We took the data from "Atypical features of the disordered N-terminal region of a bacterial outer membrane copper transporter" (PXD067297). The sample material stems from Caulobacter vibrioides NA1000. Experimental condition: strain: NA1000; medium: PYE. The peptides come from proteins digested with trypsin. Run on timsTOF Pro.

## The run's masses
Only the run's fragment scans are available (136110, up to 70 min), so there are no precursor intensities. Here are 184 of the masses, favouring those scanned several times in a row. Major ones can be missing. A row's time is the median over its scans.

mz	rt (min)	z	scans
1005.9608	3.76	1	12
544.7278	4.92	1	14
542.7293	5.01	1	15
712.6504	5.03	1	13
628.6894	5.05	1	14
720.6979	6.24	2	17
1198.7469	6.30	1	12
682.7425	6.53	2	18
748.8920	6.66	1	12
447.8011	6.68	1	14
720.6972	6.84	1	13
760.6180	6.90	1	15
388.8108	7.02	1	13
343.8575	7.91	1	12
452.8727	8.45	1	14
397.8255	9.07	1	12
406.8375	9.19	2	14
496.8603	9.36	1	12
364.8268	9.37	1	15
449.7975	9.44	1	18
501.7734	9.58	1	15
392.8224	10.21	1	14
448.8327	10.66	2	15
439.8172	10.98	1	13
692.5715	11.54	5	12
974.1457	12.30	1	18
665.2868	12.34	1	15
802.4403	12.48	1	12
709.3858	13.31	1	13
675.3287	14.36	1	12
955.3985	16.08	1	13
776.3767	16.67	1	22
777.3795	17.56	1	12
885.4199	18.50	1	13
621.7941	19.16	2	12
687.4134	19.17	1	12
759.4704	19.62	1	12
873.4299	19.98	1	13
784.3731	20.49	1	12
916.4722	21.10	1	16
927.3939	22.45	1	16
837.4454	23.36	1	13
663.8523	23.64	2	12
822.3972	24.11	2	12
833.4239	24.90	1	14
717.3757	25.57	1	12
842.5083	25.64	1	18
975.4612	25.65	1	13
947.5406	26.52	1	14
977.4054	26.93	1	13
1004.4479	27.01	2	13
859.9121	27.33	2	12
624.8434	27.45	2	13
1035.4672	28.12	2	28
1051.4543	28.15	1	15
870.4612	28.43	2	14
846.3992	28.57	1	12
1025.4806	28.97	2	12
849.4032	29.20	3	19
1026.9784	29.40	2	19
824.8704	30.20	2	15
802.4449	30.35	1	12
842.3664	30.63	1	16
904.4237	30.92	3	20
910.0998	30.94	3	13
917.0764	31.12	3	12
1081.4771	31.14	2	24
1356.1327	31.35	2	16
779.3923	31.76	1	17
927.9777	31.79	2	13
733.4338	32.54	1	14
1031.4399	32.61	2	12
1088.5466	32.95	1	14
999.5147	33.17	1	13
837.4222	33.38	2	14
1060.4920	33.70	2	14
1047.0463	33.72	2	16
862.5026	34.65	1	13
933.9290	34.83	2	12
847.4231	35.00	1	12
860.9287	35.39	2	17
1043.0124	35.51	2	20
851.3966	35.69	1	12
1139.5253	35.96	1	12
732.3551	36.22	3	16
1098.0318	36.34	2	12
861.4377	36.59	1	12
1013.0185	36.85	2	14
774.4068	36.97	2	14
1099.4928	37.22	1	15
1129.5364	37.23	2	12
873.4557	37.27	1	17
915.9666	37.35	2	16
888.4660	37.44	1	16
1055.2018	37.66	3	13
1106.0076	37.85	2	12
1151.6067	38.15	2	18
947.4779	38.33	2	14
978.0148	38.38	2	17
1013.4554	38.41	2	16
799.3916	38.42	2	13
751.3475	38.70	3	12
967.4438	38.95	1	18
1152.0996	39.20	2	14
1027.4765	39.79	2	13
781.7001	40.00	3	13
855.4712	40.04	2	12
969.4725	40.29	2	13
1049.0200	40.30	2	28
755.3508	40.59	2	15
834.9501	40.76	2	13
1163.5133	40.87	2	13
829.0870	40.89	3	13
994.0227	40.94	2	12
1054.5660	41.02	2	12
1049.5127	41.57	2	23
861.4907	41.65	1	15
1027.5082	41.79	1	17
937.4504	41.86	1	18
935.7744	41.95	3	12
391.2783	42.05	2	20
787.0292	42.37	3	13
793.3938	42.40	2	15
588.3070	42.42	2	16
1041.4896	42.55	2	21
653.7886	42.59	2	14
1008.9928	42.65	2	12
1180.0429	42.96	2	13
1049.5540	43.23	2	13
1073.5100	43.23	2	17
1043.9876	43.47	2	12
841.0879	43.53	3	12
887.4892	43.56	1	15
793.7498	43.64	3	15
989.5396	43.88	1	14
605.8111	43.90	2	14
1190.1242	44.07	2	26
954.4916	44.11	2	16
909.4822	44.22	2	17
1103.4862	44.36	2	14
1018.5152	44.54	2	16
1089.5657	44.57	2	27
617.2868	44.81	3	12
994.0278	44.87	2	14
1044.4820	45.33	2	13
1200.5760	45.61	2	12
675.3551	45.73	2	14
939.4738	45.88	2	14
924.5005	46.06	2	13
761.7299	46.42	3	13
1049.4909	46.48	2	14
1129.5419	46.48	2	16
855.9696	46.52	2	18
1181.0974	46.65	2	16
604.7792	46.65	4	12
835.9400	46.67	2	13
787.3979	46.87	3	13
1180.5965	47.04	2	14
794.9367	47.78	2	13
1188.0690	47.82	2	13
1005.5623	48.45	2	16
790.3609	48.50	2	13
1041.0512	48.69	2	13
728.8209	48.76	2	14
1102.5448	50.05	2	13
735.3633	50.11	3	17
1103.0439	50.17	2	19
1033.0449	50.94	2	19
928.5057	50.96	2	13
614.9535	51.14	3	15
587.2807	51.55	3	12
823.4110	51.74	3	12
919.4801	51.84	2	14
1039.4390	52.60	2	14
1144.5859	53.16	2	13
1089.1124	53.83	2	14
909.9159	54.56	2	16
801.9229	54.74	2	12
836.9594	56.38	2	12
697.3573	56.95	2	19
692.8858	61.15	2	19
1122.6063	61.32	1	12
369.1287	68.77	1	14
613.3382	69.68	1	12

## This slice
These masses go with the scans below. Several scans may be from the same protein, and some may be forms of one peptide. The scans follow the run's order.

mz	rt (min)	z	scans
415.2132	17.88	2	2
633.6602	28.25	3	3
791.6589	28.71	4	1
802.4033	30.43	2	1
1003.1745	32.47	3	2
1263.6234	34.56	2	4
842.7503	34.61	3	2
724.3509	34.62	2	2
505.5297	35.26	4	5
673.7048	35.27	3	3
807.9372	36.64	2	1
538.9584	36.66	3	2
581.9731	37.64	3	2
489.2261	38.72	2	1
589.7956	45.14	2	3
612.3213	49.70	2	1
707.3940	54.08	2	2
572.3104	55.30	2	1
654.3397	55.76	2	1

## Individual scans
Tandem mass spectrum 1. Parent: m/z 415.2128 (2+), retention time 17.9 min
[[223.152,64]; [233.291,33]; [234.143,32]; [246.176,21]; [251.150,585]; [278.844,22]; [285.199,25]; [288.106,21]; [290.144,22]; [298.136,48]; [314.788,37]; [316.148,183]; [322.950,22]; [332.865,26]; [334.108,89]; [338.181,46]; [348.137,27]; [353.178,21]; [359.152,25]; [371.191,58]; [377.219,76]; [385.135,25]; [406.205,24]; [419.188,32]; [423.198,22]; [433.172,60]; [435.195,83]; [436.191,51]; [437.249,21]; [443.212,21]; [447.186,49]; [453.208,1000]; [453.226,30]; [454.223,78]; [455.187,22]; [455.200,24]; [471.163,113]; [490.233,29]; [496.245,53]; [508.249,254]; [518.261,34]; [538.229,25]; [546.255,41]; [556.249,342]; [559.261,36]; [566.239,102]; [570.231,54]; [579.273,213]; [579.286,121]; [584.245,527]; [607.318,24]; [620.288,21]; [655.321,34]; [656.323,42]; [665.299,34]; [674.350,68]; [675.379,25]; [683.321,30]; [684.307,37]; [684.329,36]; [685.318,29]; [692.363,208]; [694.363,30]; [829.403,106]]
Peak identities:
b4+ 453.208
b2+ 251.150
b5+ 584.245
y6+ 692.363
internal-LSD 316.148
y5+ 579.286
b5-H2O+ 566.239
internal-SDM 334.108
b4-H2O+ 435.195
y3+ 377.219
y6-H2O+ 674.350
a2+ 223.152
internal-SDMV 433.172
internal-LSD-H2O 298.136
b3+ 338.181
a6+ 655.321
b6-H2O+ 665.299
b6+ 683.321
prec-H2O++ 406.205
y5++ 290.144
y2+ 246.176
Hits:
1. HLSDMVK - secure

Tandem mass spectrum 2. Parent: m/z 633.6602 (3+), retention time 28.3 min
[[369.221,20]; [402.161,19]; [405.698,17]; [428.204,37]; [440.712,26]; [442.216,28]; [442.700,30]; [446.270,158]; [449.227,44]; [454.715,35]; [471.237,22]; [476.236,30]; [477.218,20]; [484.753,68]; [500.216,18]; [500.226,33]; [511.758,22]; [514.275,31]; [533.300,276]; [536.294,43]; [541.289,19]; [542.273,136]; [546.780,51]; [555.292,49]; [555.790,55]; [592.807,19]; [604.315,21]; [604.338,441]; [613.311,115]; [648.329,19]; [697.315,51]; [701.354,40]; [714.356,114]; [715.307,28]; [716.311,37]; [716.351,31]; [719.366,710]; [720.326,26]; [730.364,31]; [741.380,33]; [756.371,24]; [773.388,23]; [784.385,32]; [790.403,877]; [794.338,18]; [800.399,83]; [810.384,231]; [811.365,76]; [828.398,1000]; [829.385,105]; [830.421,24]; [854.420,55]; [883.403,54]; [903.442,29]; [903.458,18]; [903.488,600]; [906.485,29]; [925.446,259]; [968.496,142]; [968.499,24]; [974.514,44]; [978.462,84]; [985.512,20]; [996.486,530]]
Peak identities: nothing assigned
Hits: no reliable match

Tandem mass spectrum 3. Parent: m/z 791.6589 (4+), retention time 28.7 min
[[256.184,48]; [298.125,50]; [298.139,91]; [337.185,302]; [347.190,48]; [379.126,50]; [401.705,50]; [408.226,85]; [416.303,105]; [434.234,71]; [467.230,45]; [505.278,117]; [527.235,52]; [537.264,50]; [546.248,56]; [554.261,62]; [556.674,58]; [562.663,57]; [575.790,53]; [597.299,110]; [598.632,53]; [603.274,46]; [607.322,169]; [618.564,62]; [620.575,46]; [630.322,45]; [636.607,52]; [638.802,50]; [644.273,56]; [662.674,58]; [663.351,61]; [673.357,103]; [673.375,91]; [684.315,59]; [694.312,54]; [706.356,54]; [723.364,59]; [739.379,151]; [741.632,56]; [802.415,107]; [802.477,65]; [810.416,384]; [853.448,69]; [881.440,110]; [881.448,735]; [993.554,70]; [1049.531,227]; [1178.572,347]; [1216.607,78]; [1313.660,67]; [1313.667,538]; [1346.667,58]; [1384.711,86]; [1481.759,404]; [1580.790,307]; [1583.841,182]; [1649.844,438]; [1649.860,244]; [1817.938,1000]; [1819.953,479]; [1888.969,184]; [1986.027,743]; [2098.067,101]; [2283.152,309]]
Peak identities:
y18+ 1817.938
y20+ 1986.027
b9+ 881.448
y12+ 1313.667
y16+ 1649.844
y14+ 1481.759
b8+ 810.416
b12+ 1178.572
y23+ 2283.152
internal-PAPA 337.185
b11+ 1049.531
y19+ 1888.969
b7+ 739.379
internal-PAPAPA 505.278
b5+ 597.299
y3+ 416.303
y21-NH3+ 2098.067
internal-PAE 298.139
y13+ 1384.711
y11+ 1216.607
a9+ 853.448
y7+ 802.477
y20+++ 662.674
b14+ 1346.667
y19+++ 630.322
Hits:
1. VRPEDAAAAPAEPAPAPAPAPPSDDSLADLKR - probable

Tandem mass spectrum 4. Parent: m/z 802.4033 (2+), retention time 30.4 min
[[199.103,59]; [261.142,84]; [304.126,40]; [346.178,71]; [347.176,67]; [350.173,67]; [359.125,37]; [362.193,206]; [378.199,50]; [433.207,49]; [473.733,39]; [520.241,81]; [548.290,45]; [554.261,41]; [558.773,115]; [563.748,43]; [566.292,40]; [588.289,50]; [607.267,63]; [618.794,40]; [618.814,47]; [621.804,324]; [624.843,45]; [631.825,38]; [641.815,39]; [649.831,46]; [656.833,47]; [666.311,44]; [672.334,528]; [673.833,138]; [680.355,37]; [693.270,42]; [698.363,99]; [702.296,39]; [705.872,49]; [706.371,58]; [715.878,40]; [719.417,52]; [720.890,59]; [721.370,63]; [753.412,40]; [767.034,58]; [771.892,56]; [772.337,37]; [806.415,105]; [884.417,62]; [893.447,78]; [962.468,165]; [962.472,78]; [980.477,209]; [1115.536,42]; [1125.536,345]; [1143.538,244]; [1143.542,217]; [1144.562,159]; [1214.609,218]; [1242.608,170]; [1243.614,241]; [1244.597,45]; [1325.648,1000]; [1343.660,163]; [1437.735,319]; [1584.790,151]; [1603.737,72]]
Peak identities:
b12-H2O+ 1325.648
b12++ 672.334
b10-H2O+ 1125.536
b11++ 621.804
b11+ M+1 1243.614
a11+ 1214.609
b10+ 1143.542
b9+ 980.477
y3+ 362.193
b11+ 1242.608
b9-H2O+ 962.468
b12+ 1343.660
b7+ 806.415
y2+ 261.142
b8+ 893.447
internal-SYV 350.173
Hits:
1. RLYNTASSSYVTLE - probable

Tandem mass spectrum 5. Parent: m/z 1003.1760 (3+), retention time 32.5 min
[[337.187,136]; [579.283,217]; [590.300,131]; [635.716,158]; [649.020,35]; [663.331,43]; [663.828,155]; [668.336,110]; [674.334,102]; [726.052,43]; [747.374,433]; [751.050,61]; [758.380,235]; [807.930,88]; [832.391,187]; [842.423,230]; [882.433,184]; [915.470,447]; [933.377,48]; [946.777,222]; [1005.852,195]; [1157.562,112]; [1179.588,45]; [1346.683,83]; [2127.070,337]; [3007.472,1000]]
Compared with scan 3, the neutral mass is about 156.10 Da lighter. Shared peaks include scan 3's b14+. Moved by the same mass: scan 3's y12+ to 1157.562 (y11+ here), y23+ to 2127.070 (y22+ here).
Peak identities:
y19++ 915.470
y15++ 747.374
y22+ 2127.070
y11++ 579.283
internal-PAPA 337.187
y11+ 1157.562
b6+ 668.336
b14+ 1346.683
y13++ 663.331
Hits:
1. VRPEDAAAAPAEPAPAPAPAPPSDDSLADLK - uncertain

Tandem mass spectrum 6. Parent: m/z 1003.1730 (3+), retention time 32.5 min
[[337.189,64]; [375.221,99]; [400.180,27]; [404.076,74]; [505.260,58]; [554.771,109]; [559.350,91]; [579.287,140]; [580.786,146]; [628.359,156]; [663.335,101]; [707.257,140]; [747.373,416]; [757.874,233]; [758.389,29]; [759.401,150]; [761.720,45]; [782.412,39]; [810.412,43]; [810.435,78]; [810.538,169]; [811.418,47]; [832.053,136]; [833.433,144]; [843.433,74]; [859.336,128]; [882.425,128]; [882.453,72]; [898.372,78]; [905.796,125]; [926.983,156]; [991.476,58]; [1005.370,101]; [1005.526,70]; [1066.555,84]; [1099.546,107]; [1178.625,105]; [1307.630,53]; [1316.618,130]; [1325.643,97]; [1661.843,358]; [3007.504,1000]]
Compared with scan 3, this peptide measures about 156.11 Da lighter. Shared peaks include scan 3's b8+. Moved by the same mass: that scan's y14+ to 1325.643 (y13+ here), y18+ to 1661.843 (y17+ here).
Peak identities:
prec+ 3007.504
y15++ 747.373
y17+ 1661.843
b16++ 757.874
y6-H2O+ 628.359
b12-H2O++ 580.786
y11++ 579.287
y23++ 1099.546
y13++ 663.335
y3+ 375.221
y13+ 1325.643
y5+ 559.350
b23++ 1066.555
internal-PAPA 337.189
y13-H2O+ 1307.630
b8+ 810.412
a8+ 782.412
Hits:
1. VRPEDAAAAPAEPAPAPAPAPPSDDSLADLK - probable

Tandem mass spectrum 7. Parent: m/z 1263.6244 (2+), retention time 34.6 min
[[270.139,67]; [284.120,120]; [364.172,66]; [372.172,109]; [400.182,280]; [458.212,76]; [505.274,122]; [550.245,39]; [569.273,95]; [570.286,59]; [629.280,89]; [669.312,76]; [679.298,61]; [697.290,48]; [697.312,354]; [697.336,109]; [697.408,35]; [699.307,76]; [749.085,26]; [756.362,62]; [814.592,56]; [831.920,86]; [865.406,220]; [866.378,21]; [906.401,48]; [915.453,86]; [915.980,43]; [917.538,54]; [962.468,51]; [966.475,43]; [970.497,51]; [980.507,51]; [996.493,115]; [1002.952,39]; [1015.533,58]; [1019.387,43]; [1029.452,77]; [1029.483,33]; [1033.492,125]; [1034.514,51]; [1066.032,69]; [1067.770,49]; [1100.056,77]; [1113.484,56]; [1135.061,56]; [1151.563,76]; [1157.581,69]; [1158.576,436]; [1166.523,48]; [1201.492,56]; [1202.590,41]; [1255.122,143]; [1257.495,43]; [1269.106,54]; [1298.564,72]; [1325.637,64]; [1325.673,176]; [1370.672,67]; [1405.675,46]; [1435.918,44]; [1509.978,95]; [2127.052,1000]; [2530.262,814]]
Peak identities:
y22+ 2127.052
b8+ 697.312
b5+ 400.182
b10+ 865.406
y13+ 1325.673
prec-NH3++ 1255.122
b12+ 1033.492
internal-PAPAPA 505.274
y19++ 915.453
y11+ 1157.581
b8-H2O+ 679.298
y24++ 1135.061
b11+ 962.468
Hits:
1. DAAAAPAEPAPAPAPAPPSDDSLADLK - favoured

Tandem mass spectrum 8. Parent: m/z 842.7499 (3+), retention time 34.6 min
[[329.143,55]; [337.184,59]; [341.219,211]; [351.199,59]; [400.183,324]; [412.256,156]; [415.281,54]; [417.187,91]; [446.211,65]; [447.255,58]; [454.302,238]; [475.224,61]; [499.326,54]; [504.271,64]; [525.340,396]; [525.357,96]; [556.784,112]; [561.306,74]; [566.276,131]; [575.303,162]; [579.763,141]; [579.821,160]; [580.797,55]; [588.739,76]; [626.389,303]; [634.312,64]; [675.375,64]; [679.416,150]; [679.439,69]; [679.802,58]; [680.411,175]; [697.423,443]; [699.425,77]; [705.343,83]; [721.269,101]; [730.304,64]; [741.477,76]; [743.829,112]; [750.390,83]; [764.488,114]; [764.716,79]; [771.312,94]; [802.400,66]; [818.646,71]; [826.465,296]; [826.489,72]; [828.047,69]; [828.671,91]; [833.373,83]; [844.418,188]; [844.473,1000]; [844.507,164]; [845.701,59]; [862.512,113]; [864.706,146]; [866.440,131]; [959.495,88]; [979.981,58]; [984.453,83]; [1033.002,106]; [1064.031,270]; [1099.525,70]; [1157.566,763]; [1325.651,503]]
Peak identities:
y11+ 1157.566
y13+ 1325.651
b5+ 400.183
y22++ 1064.031
internal-PAPA 337.184
y20++ 979.981
b4+ 329.143
Hits:
1. DAAAAPAEPAPAPAPAPPSDDSLADLK - uncertain

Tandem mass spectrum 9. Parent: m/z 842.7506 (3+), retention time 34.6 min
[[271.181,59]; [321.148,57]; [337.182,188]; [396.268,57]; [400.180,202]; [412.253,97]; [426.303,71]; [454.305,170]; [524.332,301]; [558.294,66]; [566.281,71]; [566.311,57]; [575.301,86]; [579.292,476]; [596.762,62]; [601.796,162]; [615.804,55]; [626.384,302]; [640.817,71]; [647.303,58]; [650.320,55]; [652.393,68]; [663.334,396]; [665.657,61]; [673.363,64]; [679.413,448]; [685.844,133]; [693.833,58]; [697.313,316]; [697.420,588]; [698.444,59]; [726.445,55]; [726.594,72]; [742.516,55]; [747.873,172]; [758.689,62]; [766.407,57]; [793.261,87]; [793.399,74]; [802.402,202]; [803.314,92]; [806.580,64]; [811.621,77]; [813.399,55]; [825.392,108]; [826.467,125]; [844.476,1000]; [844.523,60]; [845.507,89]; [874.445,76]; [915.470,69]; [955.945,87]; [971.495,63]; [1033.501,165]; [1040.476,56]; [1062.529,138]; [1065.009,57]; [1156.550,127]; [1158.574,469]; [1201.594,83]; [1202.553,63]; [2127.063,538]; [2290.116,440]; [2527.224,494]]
Peak identities:
y22+ 2127.063
y11++ 579.292
y13++ 663.334
b8+ 697.313
b5+ 400.180
b12+ 1033.501
b14+ 1201.594
y19++ 915.470
Hits:
1. DAAAAPAEPAPAPAPAPPSDDSLADLK - uncertain

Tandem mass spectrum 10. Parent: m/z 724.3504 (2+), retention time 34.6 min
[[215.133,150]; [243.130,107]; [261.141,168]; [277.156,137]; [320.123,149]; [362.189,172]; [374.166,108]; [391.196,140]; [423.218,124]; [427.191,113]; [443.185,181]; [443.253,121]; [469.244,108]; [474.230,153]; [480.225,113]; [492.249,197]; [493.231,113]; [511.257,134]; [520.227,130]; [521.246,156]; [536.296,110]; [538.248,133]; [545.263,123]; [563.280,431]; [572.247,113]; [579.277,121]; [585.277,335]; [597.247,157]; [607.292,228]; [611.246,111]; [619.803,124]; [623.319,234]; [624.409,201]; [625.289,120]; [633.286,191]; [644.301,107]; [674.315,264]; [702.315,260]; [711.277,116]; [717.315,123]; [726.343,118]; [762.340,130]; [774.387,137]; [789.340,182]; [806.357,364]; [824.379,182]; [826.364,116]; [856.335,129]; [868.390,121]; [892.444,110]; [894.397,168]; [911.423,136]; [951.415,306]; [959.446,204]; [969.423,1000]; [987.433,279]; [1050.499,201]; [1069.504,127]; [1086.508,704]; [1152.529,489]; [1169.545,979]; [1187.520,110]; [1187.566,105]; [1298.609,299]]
Compared with scan 4, the neutral mass is about 156.11 Da lighter. The peaks in common include that scan's y2+ and y3+. Moved by the same mass: scan 4's b9+ to 824.379 (b8+ here), b10+ to 987.433 (b9+ here), b11+ to 1086.508 (b10+ here), b12+ to 1187.566 (b11+ here).
Peak identities:
b9-H2O+ 969.423
b11-H2O+ 1169.545
b10+ 1086.508
b5+ 563.280
b8-H2O+ 806.357
b9+ 987.433
a9+ 959.446
b4+ 492.249
b6-NH3+ 633.286
b8+ 824.379
y3+ 362.189
y2+ 261.141
b4-H2O+ 474.230
b3+ 391.196
b2+ 277.156
b10-NH3+ 1069.504
b5-H2O+ 545.263
y4-H2O+ 443.253
b3-NH3+ 374.166
y2-H2O+ 243.130
b11+ 1187.566
Hits:
1. LYNTASSSYVTLE - secure

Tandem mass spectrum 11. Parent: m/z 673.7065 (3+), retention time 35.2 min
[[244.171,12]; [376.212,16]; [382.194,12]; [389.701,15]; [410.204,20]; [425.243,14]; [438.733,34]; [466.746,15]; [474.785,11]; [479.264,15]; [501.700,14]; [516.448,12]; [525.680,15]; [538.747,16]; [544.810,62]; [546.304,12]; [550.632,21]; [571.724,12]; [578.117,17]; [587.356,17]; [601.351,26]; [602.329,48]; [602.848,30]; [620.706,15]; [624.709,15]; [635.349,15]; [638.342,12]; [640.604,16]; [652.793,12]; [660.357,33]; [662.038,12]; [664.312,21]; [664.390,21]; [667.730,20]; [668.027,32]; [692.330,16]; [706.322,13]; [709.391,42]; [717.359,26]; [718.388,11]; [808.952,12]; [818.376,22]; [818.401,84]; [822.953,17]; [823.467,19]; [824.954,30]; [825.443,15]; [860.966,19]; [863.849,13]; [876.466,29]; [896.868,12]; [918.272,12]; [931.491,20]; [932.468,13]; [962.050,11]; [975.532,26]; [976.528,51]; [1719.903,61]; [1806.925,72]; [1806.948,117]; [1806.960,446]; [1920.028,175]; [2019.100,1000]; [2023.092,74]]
Peak identities:
prec+ 2019.100
y17+ 1920.028
y16+ 1806.948
y7+ 818.401
b10++ 544.810
y15+ 1719.903
y5+ 602.329
b13++ 709.391
b8++ 438.733
prec-NH3+++ 668.027
y14++ 824.954
b8+ 876.466
y6+ 717.359
b9+ 975.532
b11++ 601.351
b6+ 664.390
y8+ 931.491
b15++ 822.953
b9-H2O++ 479.264
Hits:
1. VLSAHRPDVIITDINMPK - secure

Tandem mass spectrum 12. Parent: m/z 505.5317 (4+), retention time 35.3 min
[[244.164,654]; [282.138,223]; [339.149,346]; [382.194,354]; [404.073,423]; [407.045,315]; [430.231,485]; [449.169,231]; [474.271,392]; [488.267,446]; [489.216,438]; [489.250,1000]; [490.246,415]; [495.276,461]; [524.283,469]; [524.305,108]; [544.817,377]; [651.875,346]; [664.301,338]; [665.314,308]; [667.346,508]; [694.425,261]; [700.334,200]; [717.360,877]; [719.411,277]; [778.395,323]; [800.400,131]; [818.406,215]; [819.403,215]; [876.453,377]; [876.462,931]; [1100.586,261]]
Same neutral mass as scan 11, in a different charge state and at about the same time. Recurring here: scan 11's b8+, b10++, y6+ and y7+.
Peak identities:
y4+ 489.250
b8+ 876.462
y6+ 717.360
y2+ 244.164
b8-NH3++ 430.231
b9++ 488.267
b10++ 544.817
b12++ 651.875
y7+ 818.406
y7+ M+1 819.403
y6-NH3+ 700.334
y7-H2O+ 800.400
Hits:
1. VLSAHRPDVIITDINMPK - probable

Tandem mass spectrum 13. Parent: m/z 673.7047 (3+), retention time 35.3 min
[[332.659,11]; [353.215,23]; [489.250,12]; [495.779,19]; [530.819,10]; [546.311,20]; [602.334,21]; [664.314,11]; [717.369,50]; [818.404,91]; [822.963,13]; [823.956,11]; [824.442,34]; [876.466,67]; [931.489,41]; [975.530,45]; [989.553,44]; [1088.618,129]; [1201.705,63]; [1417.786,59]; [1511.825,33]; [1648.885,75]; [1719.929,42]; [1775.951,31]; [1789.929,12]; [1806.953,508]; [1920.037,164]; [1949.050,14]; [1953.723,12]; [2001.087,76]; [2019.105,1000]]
Same precursor as scan 11 and at about the same time. The peaks in common include that scan's b15++, y5+, y6+, y7+, y8+, y15+, y16+ and y17+.
Peak identities:
prec+ 2019.105
y16+ 1806.953
y17+ 1920.037
b10+ 1088.618
y7+ 818.404
y14+ 1648.885
b8+ 876.466
b11+ 1201.705
b13+ 1417.786
y6+ 717.369
b9+ 975.530
y15+ 1719.929
y8+ 931.489
y13+ 1511.825
b16+ 1775.951
b4-H2O+ 353.215
y5+ 602.334
b15++ 822.963
y4+ 489.250
y16-NH3+ 1789.929
Hits:
1. VLSAHRPDVIITDINMPK - secure

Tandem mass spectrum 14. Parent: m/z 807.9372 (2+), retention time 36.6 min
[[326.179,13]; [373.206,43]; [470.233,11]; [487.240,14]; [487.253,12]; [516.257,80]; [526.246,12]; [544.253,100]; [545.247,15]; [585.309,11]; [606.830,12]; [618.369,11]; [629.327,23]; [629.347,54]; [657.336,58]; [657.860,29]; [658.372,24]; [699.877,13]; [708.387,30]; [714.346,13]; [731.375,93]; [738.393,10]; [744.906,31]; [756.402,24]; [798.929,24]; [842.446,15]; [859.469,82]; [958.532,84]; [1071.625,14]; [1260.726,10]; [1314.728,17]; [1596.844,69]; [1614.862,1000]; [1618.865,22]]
Peak identities:
prec+ 1614.862
b6+ 544.253
y6+ 731.375
y8+ 958.532
y7+ 859.469
a6+ 516.257
b7+ 657.336
y10++ 629.347
y3+ 373.206
y12++ 708.387
y11++ 657.860
prec-H2O++ 798.929
b8+ 756.402
y11+ 1314.728
y7-NH3+ 842.446
y9+ 1071.625
y6-NH3+ 714.346
y12-NH3++ 699.877
y4+ 487.253
b6-H2O+ 526.246
y4-NH3+ 470.233
b8-H2O+ 738.393
Hits:
1. AGATGWIVKPFNPEK - secure

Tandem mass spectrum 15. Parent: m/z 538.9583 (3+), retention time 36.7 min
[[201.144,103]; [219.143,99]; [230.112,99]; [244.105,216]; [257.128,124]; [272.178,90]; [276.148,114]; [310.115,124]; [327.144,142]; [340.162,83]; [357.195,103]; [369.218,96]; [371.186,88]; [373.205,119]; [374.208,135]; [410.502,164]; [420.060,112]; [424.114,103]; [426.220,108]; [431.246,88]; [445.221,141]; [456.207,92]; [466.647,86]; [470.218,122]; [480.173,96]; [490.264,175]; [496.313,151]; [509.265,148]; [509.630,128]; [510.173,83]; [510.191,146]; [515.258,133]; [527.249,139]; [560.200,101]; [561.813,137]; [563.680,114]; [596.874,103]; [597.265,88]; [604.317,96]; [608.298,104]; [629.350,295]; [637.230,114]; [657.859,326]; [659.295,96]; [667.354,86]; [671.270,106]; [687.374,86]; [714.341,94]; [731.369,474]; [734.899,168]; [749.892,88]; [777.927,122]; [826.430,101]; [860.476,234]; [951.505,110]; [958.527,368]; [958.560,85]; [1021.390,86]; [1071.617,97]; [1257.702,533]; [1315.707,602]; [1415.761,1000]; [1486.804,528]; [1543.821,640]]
The same neutral mass as scan 14, in a different charge state and at about the same time. Shared peaks include scan 14's y3+, y6+, y8+, y9+, y10++ and y11++.
Peak identities:
y12+ 1415.761
y14+ 1543.821
y10+ 1257.702
y13+ 1486.804
y6+ 731.369
y8+ 958.527
y11++ 657.859
y10++ 629.350
internal-GW 244.105
y13-H2O++ 734.899
y4-NH3+ 470.218
y3+ 373.205
internal-GAT 230.112
y9+ 1071.617
y6-NH3+ 714.341
b5-H2O+ 340.162
Hits:
1. AGATGWIVKPFNPEK - secure

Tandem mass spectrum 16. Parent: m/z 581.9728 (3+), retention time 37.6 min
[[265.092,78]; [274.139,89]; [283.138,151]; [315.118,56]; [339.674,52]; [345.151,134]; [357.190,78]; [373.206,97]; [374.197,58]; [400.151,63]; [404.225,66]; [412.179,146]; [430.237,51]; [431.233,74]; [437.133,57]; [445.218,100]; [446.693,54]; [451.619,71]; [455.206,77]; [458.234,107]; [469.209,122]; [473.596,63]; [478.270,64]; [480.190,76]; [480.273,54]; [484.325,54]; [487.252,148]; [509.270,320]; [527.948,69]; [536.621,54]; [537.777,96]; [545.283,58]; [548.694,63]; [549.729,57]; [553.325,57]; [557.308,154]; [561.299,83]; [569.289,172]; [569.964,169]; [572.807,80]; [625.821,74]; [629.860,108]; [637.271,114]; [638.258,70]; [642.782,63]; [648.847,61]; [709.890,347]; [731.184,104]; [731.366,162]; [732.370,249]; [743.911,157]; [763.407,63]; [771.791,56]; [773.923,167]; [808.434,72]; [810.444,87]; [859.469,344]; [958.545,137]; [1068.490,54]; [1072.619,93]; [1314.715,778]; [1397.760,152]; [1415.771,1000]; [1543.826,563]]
Relative to scan 14, this peptide measures about 129.04 Da heavier. The peaks in common include scan 14's y3+, y4+, y6+, y7+, y8+ and y11+.
Peak identities:
y12+ 1415.771
y11+ 1314.715
y14+ 1543.826
y7+ 859.469
y6+ 731.366
y13++ 743.911
y12-H2O+ 1397.760
y4+ 487.252
b5-H2O+ 412.179
y8+ 958.545
b6-H2O+ 469.209
y3+ 373.206
y6-H2O++ 357.190
y14-H2O++ 763.407
y11-H2O++ 648.847
y7++ 430.237
Hits:
1. EAGATGWIVKPFNPEK - secure

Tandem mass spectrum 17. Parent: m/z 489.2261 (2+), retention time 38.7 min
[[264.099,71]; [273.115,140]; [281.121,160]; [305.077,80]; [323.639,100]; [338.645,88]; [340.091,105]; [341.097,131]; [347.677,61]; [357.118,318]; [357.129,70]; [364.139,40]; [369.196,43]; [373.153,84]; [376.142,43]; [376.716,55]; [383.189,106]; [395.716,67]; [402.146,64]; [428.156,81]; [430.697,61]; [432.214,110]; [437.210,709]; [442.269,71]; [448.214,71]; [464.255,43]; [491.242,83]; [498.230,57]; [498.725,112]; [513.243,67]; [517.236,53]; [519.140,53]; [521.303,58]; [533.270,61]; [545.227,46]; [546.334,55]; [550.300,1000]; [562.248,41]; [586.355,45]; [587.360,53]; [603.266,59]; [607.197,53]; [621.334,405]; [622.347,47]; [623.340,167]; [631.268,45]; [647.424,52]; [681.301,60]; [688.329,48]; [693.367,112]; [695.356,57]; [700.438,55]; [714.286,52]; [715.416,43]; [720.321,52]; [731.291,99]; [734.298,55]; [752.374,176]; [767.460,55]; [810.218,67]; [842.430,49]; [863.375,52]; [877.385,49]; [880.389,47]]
Peak identities:
y4+ 550.300
y3+ 437.210
y5+ 621.334
b3+ 357.118
y6+ 752.374
y2-NH3+ 273.115
b3-NH3+ 340.091
b4+ 428.156
y4-NH3+ 533.270
Hits:
1. [Gln->pyro-Glu]-QNMALFDR - secure

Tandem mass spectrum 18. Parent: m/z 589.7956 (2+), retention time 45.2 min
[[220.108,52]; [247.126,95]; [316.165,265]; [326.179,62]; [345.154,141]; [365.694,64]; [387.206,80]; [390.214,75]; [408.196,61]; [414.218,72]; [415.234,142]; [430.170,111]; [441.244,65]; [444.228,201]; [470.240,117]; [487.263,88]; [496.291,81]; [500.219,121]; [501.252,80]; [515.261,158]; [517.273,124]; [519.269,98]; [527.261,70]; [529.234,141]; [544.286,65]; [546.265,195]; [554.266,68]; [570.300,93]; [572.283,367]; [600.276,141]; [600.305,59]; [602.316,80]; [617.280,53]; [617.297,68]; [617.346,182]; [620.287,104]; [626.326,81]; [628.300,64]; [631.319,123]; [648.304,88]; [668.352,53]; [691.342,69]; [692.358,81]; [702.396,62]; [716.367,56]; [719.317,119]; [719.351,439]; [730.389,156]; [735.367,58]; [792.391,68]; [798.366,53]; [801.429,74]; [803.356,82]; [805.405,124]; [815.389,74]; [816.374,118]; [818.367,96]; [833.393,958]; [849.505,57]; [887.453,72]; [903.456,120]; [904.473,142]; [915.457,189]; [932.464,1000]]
Peak identities:
b10+ 932.464
b9+ 833.393
b8+ 719.351
b7+ 572.283
b3+ 316.165
b5+ 444.228
b10-NH3+ 915.457
b6+ 515.261
b9-NH3+ 816.374
y2+ 247.126
b4+ 387.206
b9-H2O+ 815.389
b7-H2O+ 554.266
y8+ 792.391
a7+ 544.286
y7+ 735.367
Hits:
1. MALAGAGFNVVE - secure

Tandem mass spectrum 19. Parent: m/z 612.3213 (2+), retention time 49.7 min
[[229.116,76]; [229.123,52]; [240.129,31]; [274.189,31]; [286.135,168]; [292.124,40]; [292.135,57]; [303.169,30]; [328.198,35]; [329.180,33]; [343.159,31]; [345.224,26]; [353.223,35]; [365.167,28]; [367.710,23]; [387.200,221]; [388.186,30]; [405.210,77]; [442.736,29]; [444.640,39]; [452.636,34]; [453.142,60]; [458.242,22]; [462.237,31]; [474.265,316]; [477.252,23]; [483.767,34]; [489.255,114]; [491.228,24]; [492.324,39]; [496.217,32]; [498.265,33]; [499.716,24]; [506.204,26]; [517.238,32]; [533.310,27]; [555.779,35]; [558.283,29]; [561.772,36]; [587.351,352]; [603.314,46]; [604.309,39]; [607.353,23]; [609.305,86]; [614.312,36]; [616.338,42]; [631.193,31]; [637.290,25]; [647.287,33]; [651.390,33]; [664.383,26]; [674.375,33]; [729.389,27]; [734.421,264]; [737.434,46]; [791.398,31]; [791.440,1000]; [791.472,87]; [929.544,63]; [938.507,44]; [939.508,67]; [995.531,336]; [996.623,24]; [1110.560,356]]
Peak identities:
y7+ 791.440
y10+ 1110.560
y5+ 587.351
y9+ 995.531
y4+ 474.265
y6+ 734.421
b3+ 286.135
y9-H2O++ 489.255
a6+ 609.305
b2+ 229.116
prec-H2O++ 603.314
y8+ 938.507
y3-NH3+ 328.198
y10++ 555.779
y9++ 498.265
y2+ 274.189
y3+ 345.224
b6+ 637.290
y6++ 367.710
Hits:
1. LDGFGFIEAVR - secure

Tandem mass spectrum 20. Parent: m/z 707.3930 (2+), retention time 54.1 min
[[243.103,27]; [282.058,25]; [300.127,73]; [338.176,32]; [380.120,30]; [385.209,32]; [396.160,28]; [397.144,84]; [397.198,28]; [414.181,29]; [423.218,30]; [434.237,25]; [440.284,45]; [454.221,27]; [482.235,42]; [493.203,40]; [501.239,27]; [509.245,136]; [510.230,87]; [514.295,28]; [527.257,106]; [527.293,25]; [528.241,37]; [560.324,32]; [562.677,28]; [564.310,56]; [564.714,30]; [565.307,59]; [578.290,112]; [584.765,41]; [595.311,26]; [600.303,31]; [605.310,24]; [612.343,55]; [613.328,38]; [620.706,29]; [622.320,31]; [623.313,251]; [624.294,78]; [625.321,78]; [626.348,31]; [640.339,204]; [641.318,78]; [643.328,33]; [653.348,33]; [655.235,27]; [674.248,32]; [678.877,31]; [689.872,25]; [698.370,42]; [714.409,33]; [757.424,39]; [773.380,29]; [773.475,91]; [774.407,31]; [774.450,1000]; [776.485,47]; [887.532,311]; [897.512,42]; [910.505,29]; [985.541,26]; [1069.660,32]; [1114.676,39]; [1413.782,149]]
Peak identities:
y6+ 774.450
y7+ 887.532
b7-NH3+ 623.313
b7+ 640.339
prec+ 1413.782
b6-H2O+ 509.245
b6+ 527.257
b6-NH3+ 510.230
b5-NH3+ 397.144
b4+ 300.127
y4+ 564.310
a7+ 612.343
y6-NH3+ 757.424
y9+ 1114.676
b7-H2O+ 622.320
y12++ 678.877
b5+ 414.181
b5-H2O+ 396.160
Hits:
1. GGGQNLLPIQ[Deamidated]FLR - probable

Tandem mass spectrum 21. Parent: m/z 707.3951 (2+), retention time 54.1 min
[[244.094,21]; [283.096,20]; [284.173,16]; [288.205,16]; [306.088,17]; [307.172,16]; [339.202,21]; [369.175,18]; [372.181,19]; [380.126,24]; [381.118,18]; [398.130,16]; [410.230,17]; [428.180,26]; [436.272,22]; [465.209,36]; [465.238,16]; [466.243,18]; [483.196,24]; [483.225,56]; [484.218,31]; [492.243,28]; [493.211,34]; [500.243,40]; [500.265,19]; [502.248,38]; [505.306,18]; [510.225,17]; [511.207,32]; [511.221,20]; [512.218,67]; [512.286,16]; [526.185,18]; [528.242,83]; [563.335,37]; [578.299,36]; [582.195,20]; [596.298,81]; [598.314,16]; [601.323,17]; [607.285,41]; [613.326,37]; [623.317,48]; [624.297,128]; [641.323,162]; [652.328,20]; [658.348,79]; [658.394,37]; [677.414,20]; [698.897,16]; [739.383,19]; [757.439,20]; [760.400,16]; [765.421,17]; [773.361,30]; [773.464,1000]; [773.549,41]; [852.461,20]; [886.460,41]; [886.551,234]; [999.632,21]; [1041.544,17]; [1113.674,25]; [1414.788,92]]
Peak identities:
y6+ 773.464
y7+ 886.551
b7+ 641.323
b7-NH3+ 624.297
b6+ 528.242
b7-H2O+ 623.317
a6+ 500.243
y4+ 563.335
a7+ 613.326
y9+ 1113.674
internal-PIQ 339.202
internal-Q[Deamidated]N 244.094
y8+ 999.632
b6-NH3+ 511.221
b6-H2O+ 510.225
y2+ 288.205
b5-NH3+ 398.130
Hits:
1. GGGQ[Deamidated]NLLPIQFLR - probable

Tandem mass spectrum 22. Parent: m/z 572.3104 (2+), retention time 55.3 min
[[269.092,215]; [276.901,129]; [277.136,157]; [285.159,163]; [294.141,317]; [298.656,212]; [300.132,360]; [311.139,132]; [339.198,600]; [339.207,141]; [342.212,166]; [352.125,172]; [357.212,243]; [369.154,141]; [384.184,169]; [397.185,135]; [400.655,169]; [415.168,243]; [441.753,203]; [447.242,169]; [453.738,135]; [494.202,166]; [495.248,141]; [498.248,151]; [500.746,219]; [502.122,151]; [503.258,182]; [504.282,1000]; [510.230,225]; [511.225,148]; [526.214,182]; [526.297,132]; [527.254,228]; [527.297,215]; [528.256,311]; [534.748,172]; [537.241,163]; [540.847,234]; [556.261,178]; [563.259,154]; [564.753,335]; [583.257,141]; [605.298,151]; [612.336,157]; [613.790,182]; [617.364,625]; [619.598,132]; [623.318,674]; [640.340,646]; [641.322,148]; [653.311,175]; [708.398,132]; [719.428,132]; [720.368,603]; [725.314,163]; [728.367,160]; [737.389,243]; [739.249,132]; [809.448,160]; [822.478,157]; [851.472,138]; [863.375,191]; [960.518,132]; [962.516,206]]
Relative to scan 20, this peptide measures about 270.17 Da lighter. Shared peaks include scan 20's b4+, b6+ and b7+. Shifted by that mass: scan 20's y4+ to 294.141 (y2+ here), y6+ to 504.282 (y4+ here), y7+ to 617.364 (y5+ here).
Peak identities:
y4+ 504.282
b7-NH3+ 623.318
b7+ 640.340
y5+ 617.364
b8-NH3+ 720.368
b4+ 300.132
y2+ 294.141
b8+ 737.389
b6+ 527.254
b6-NH3+ 510.230
b10-H2O+ 960.518
Hits:
1. GGGQNLLPIQF - secure

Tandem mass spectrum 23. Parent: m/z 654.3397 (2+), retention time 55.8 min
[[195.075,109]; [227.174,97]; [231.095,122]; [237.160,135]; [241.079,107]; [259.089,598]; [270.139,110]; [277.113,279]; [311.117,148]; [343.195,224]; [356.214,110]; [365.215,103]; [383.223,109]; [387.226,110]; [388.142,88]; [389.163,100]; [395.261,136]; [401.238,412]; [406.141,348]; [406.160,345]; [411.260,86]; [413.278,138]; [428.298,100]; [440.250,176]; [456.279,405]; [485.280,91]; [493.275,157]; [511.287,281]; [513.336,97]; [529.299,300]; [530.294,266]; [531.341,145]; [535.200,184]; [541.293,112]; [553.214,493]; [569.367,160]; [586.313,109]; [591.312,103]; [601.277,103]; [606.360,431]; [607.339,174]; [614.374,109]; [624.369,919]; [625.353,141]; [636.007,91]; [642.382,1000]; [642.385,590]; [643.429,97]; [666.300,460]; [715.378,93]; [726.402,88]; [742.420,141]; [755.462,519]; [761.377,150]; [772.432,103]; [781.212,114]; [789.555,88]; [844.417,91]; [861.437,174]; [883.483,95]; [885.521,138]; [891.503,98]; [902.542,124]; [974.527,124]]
Peak identities:
b6+ 642.382
b6-H2O+ 624.369
y2-H2O+ 259.089
b7+ 755.462
y4+ 553.214
y5+ 666.300
b4+ 401.238
internal-LTQI 456.279
y3+ 406.141
internal-FEE 406.160
b5+ 529.299
b5-H2O+ 511.287
internal-LTQ 343.195
y4-H2O+ 535.200
y6-H2O+ 761.377
b6-NH3+ 625.353
b8-NH3+ 885.521
b8+ 902.542
b4-H2O+ 383.223
internal-II 227.174
y3-H2O+ 388.142
Hits:
1. SVLTQIIFEEE - secure

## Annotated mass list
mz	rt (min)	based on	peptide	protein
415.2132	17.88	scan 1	HLSDMVK	Methyl-accepting chemotaxis protein (A0A0H3C4X3)
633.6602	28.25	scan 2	unknown	-
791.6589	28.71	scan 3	VRPEDAAAAPAEPAPAPAPAPPSDDSLADLKR	Methyl-accepting chemotaxis protein (A0A0H3C4X3)
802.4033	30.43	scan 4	RLYNTASSSYVTLE	Methyl-accepting chemotaxis protein (A0A0H3C4X3)
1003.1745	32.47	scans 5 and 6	VRPEDAAAAPAEPAPAPAPAPPSDDSLADLK	Methyl-accepting chemotaxis protein (A0A0H3C4X3)
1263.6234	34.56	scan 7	DAAAAPAEPAPAPAPAPPSDDSLADLK (uncertain)	Methyl-accepting chemotaxis protein (A0A0H3C4X3), if the peptide is right
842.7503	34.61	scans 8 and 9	DAAAAPAEPAPAPAPAPPSDDSLADLK (uncertain)	Methyl-accepting chemotaxis protein (A0A0H3C4X3), if the peptide is right
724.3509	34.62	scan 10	LYNTASSSYVTLE	Methyl-accepting chemotaxis protein (A0A0H3C4X3)
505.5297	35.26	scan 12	VLSAHRPDVIITDINMPK	cheYI
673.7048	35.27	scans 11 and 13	VLSAHRPDVIITDINMPK	cheYI
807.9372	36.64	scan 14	AGATGWIVKPFNPEK	cheYI
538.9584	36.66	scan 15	AGATGWIVKPFNPEK	cheYI
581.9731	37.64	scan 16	EAGATGWIVKPFNPEK	cheYI
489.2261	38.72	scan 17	[Gln->pyro-Glu]-QNMALFDR	Methyl-accepting chemotaxis protein (A0A0H3C4X3)
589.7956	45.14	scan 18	MALAGAGFNVVE	cheYI
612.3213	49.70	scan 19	LDGFGFIEAVR	cheYI
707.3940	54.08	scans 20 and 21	GGGQNLLPIQ[Deamidated]FLR	Methyl-accepting chemotaxis protein (A0A0H3C4X3)
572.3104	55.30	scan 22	GGGQNLLPIQF	Methyl-accepting chemotaxis protein (A0A0H3C4X3)
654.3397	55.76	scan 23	SVLTQIIFEEE	Methyl-accepting chemotaxis protein (A0A0H3C4X3)

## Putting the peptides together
- Scans 1, 3, 4, 6, 10, 17, 20, 21, 22 and 23: 9 peptides of Methyl-accepting chemotaxis protein (CCNA_00543, A0A0H3C4X3). These scans cover residues 31-51, 70-80, 83-95, 151-158 and 169-200 of its 216 residues. Scans 5, 7, 8 and 9 may belong here too.
- Scans 11, 12, 13, 14, 15, 16, 18 and 19: 5 peptides of Chemotaxis receiver domain protein cheYI (cheYI, A0A0H3C4N9). These scans cover residues 20-31, 41-69 and 96-111 of its 121 residues.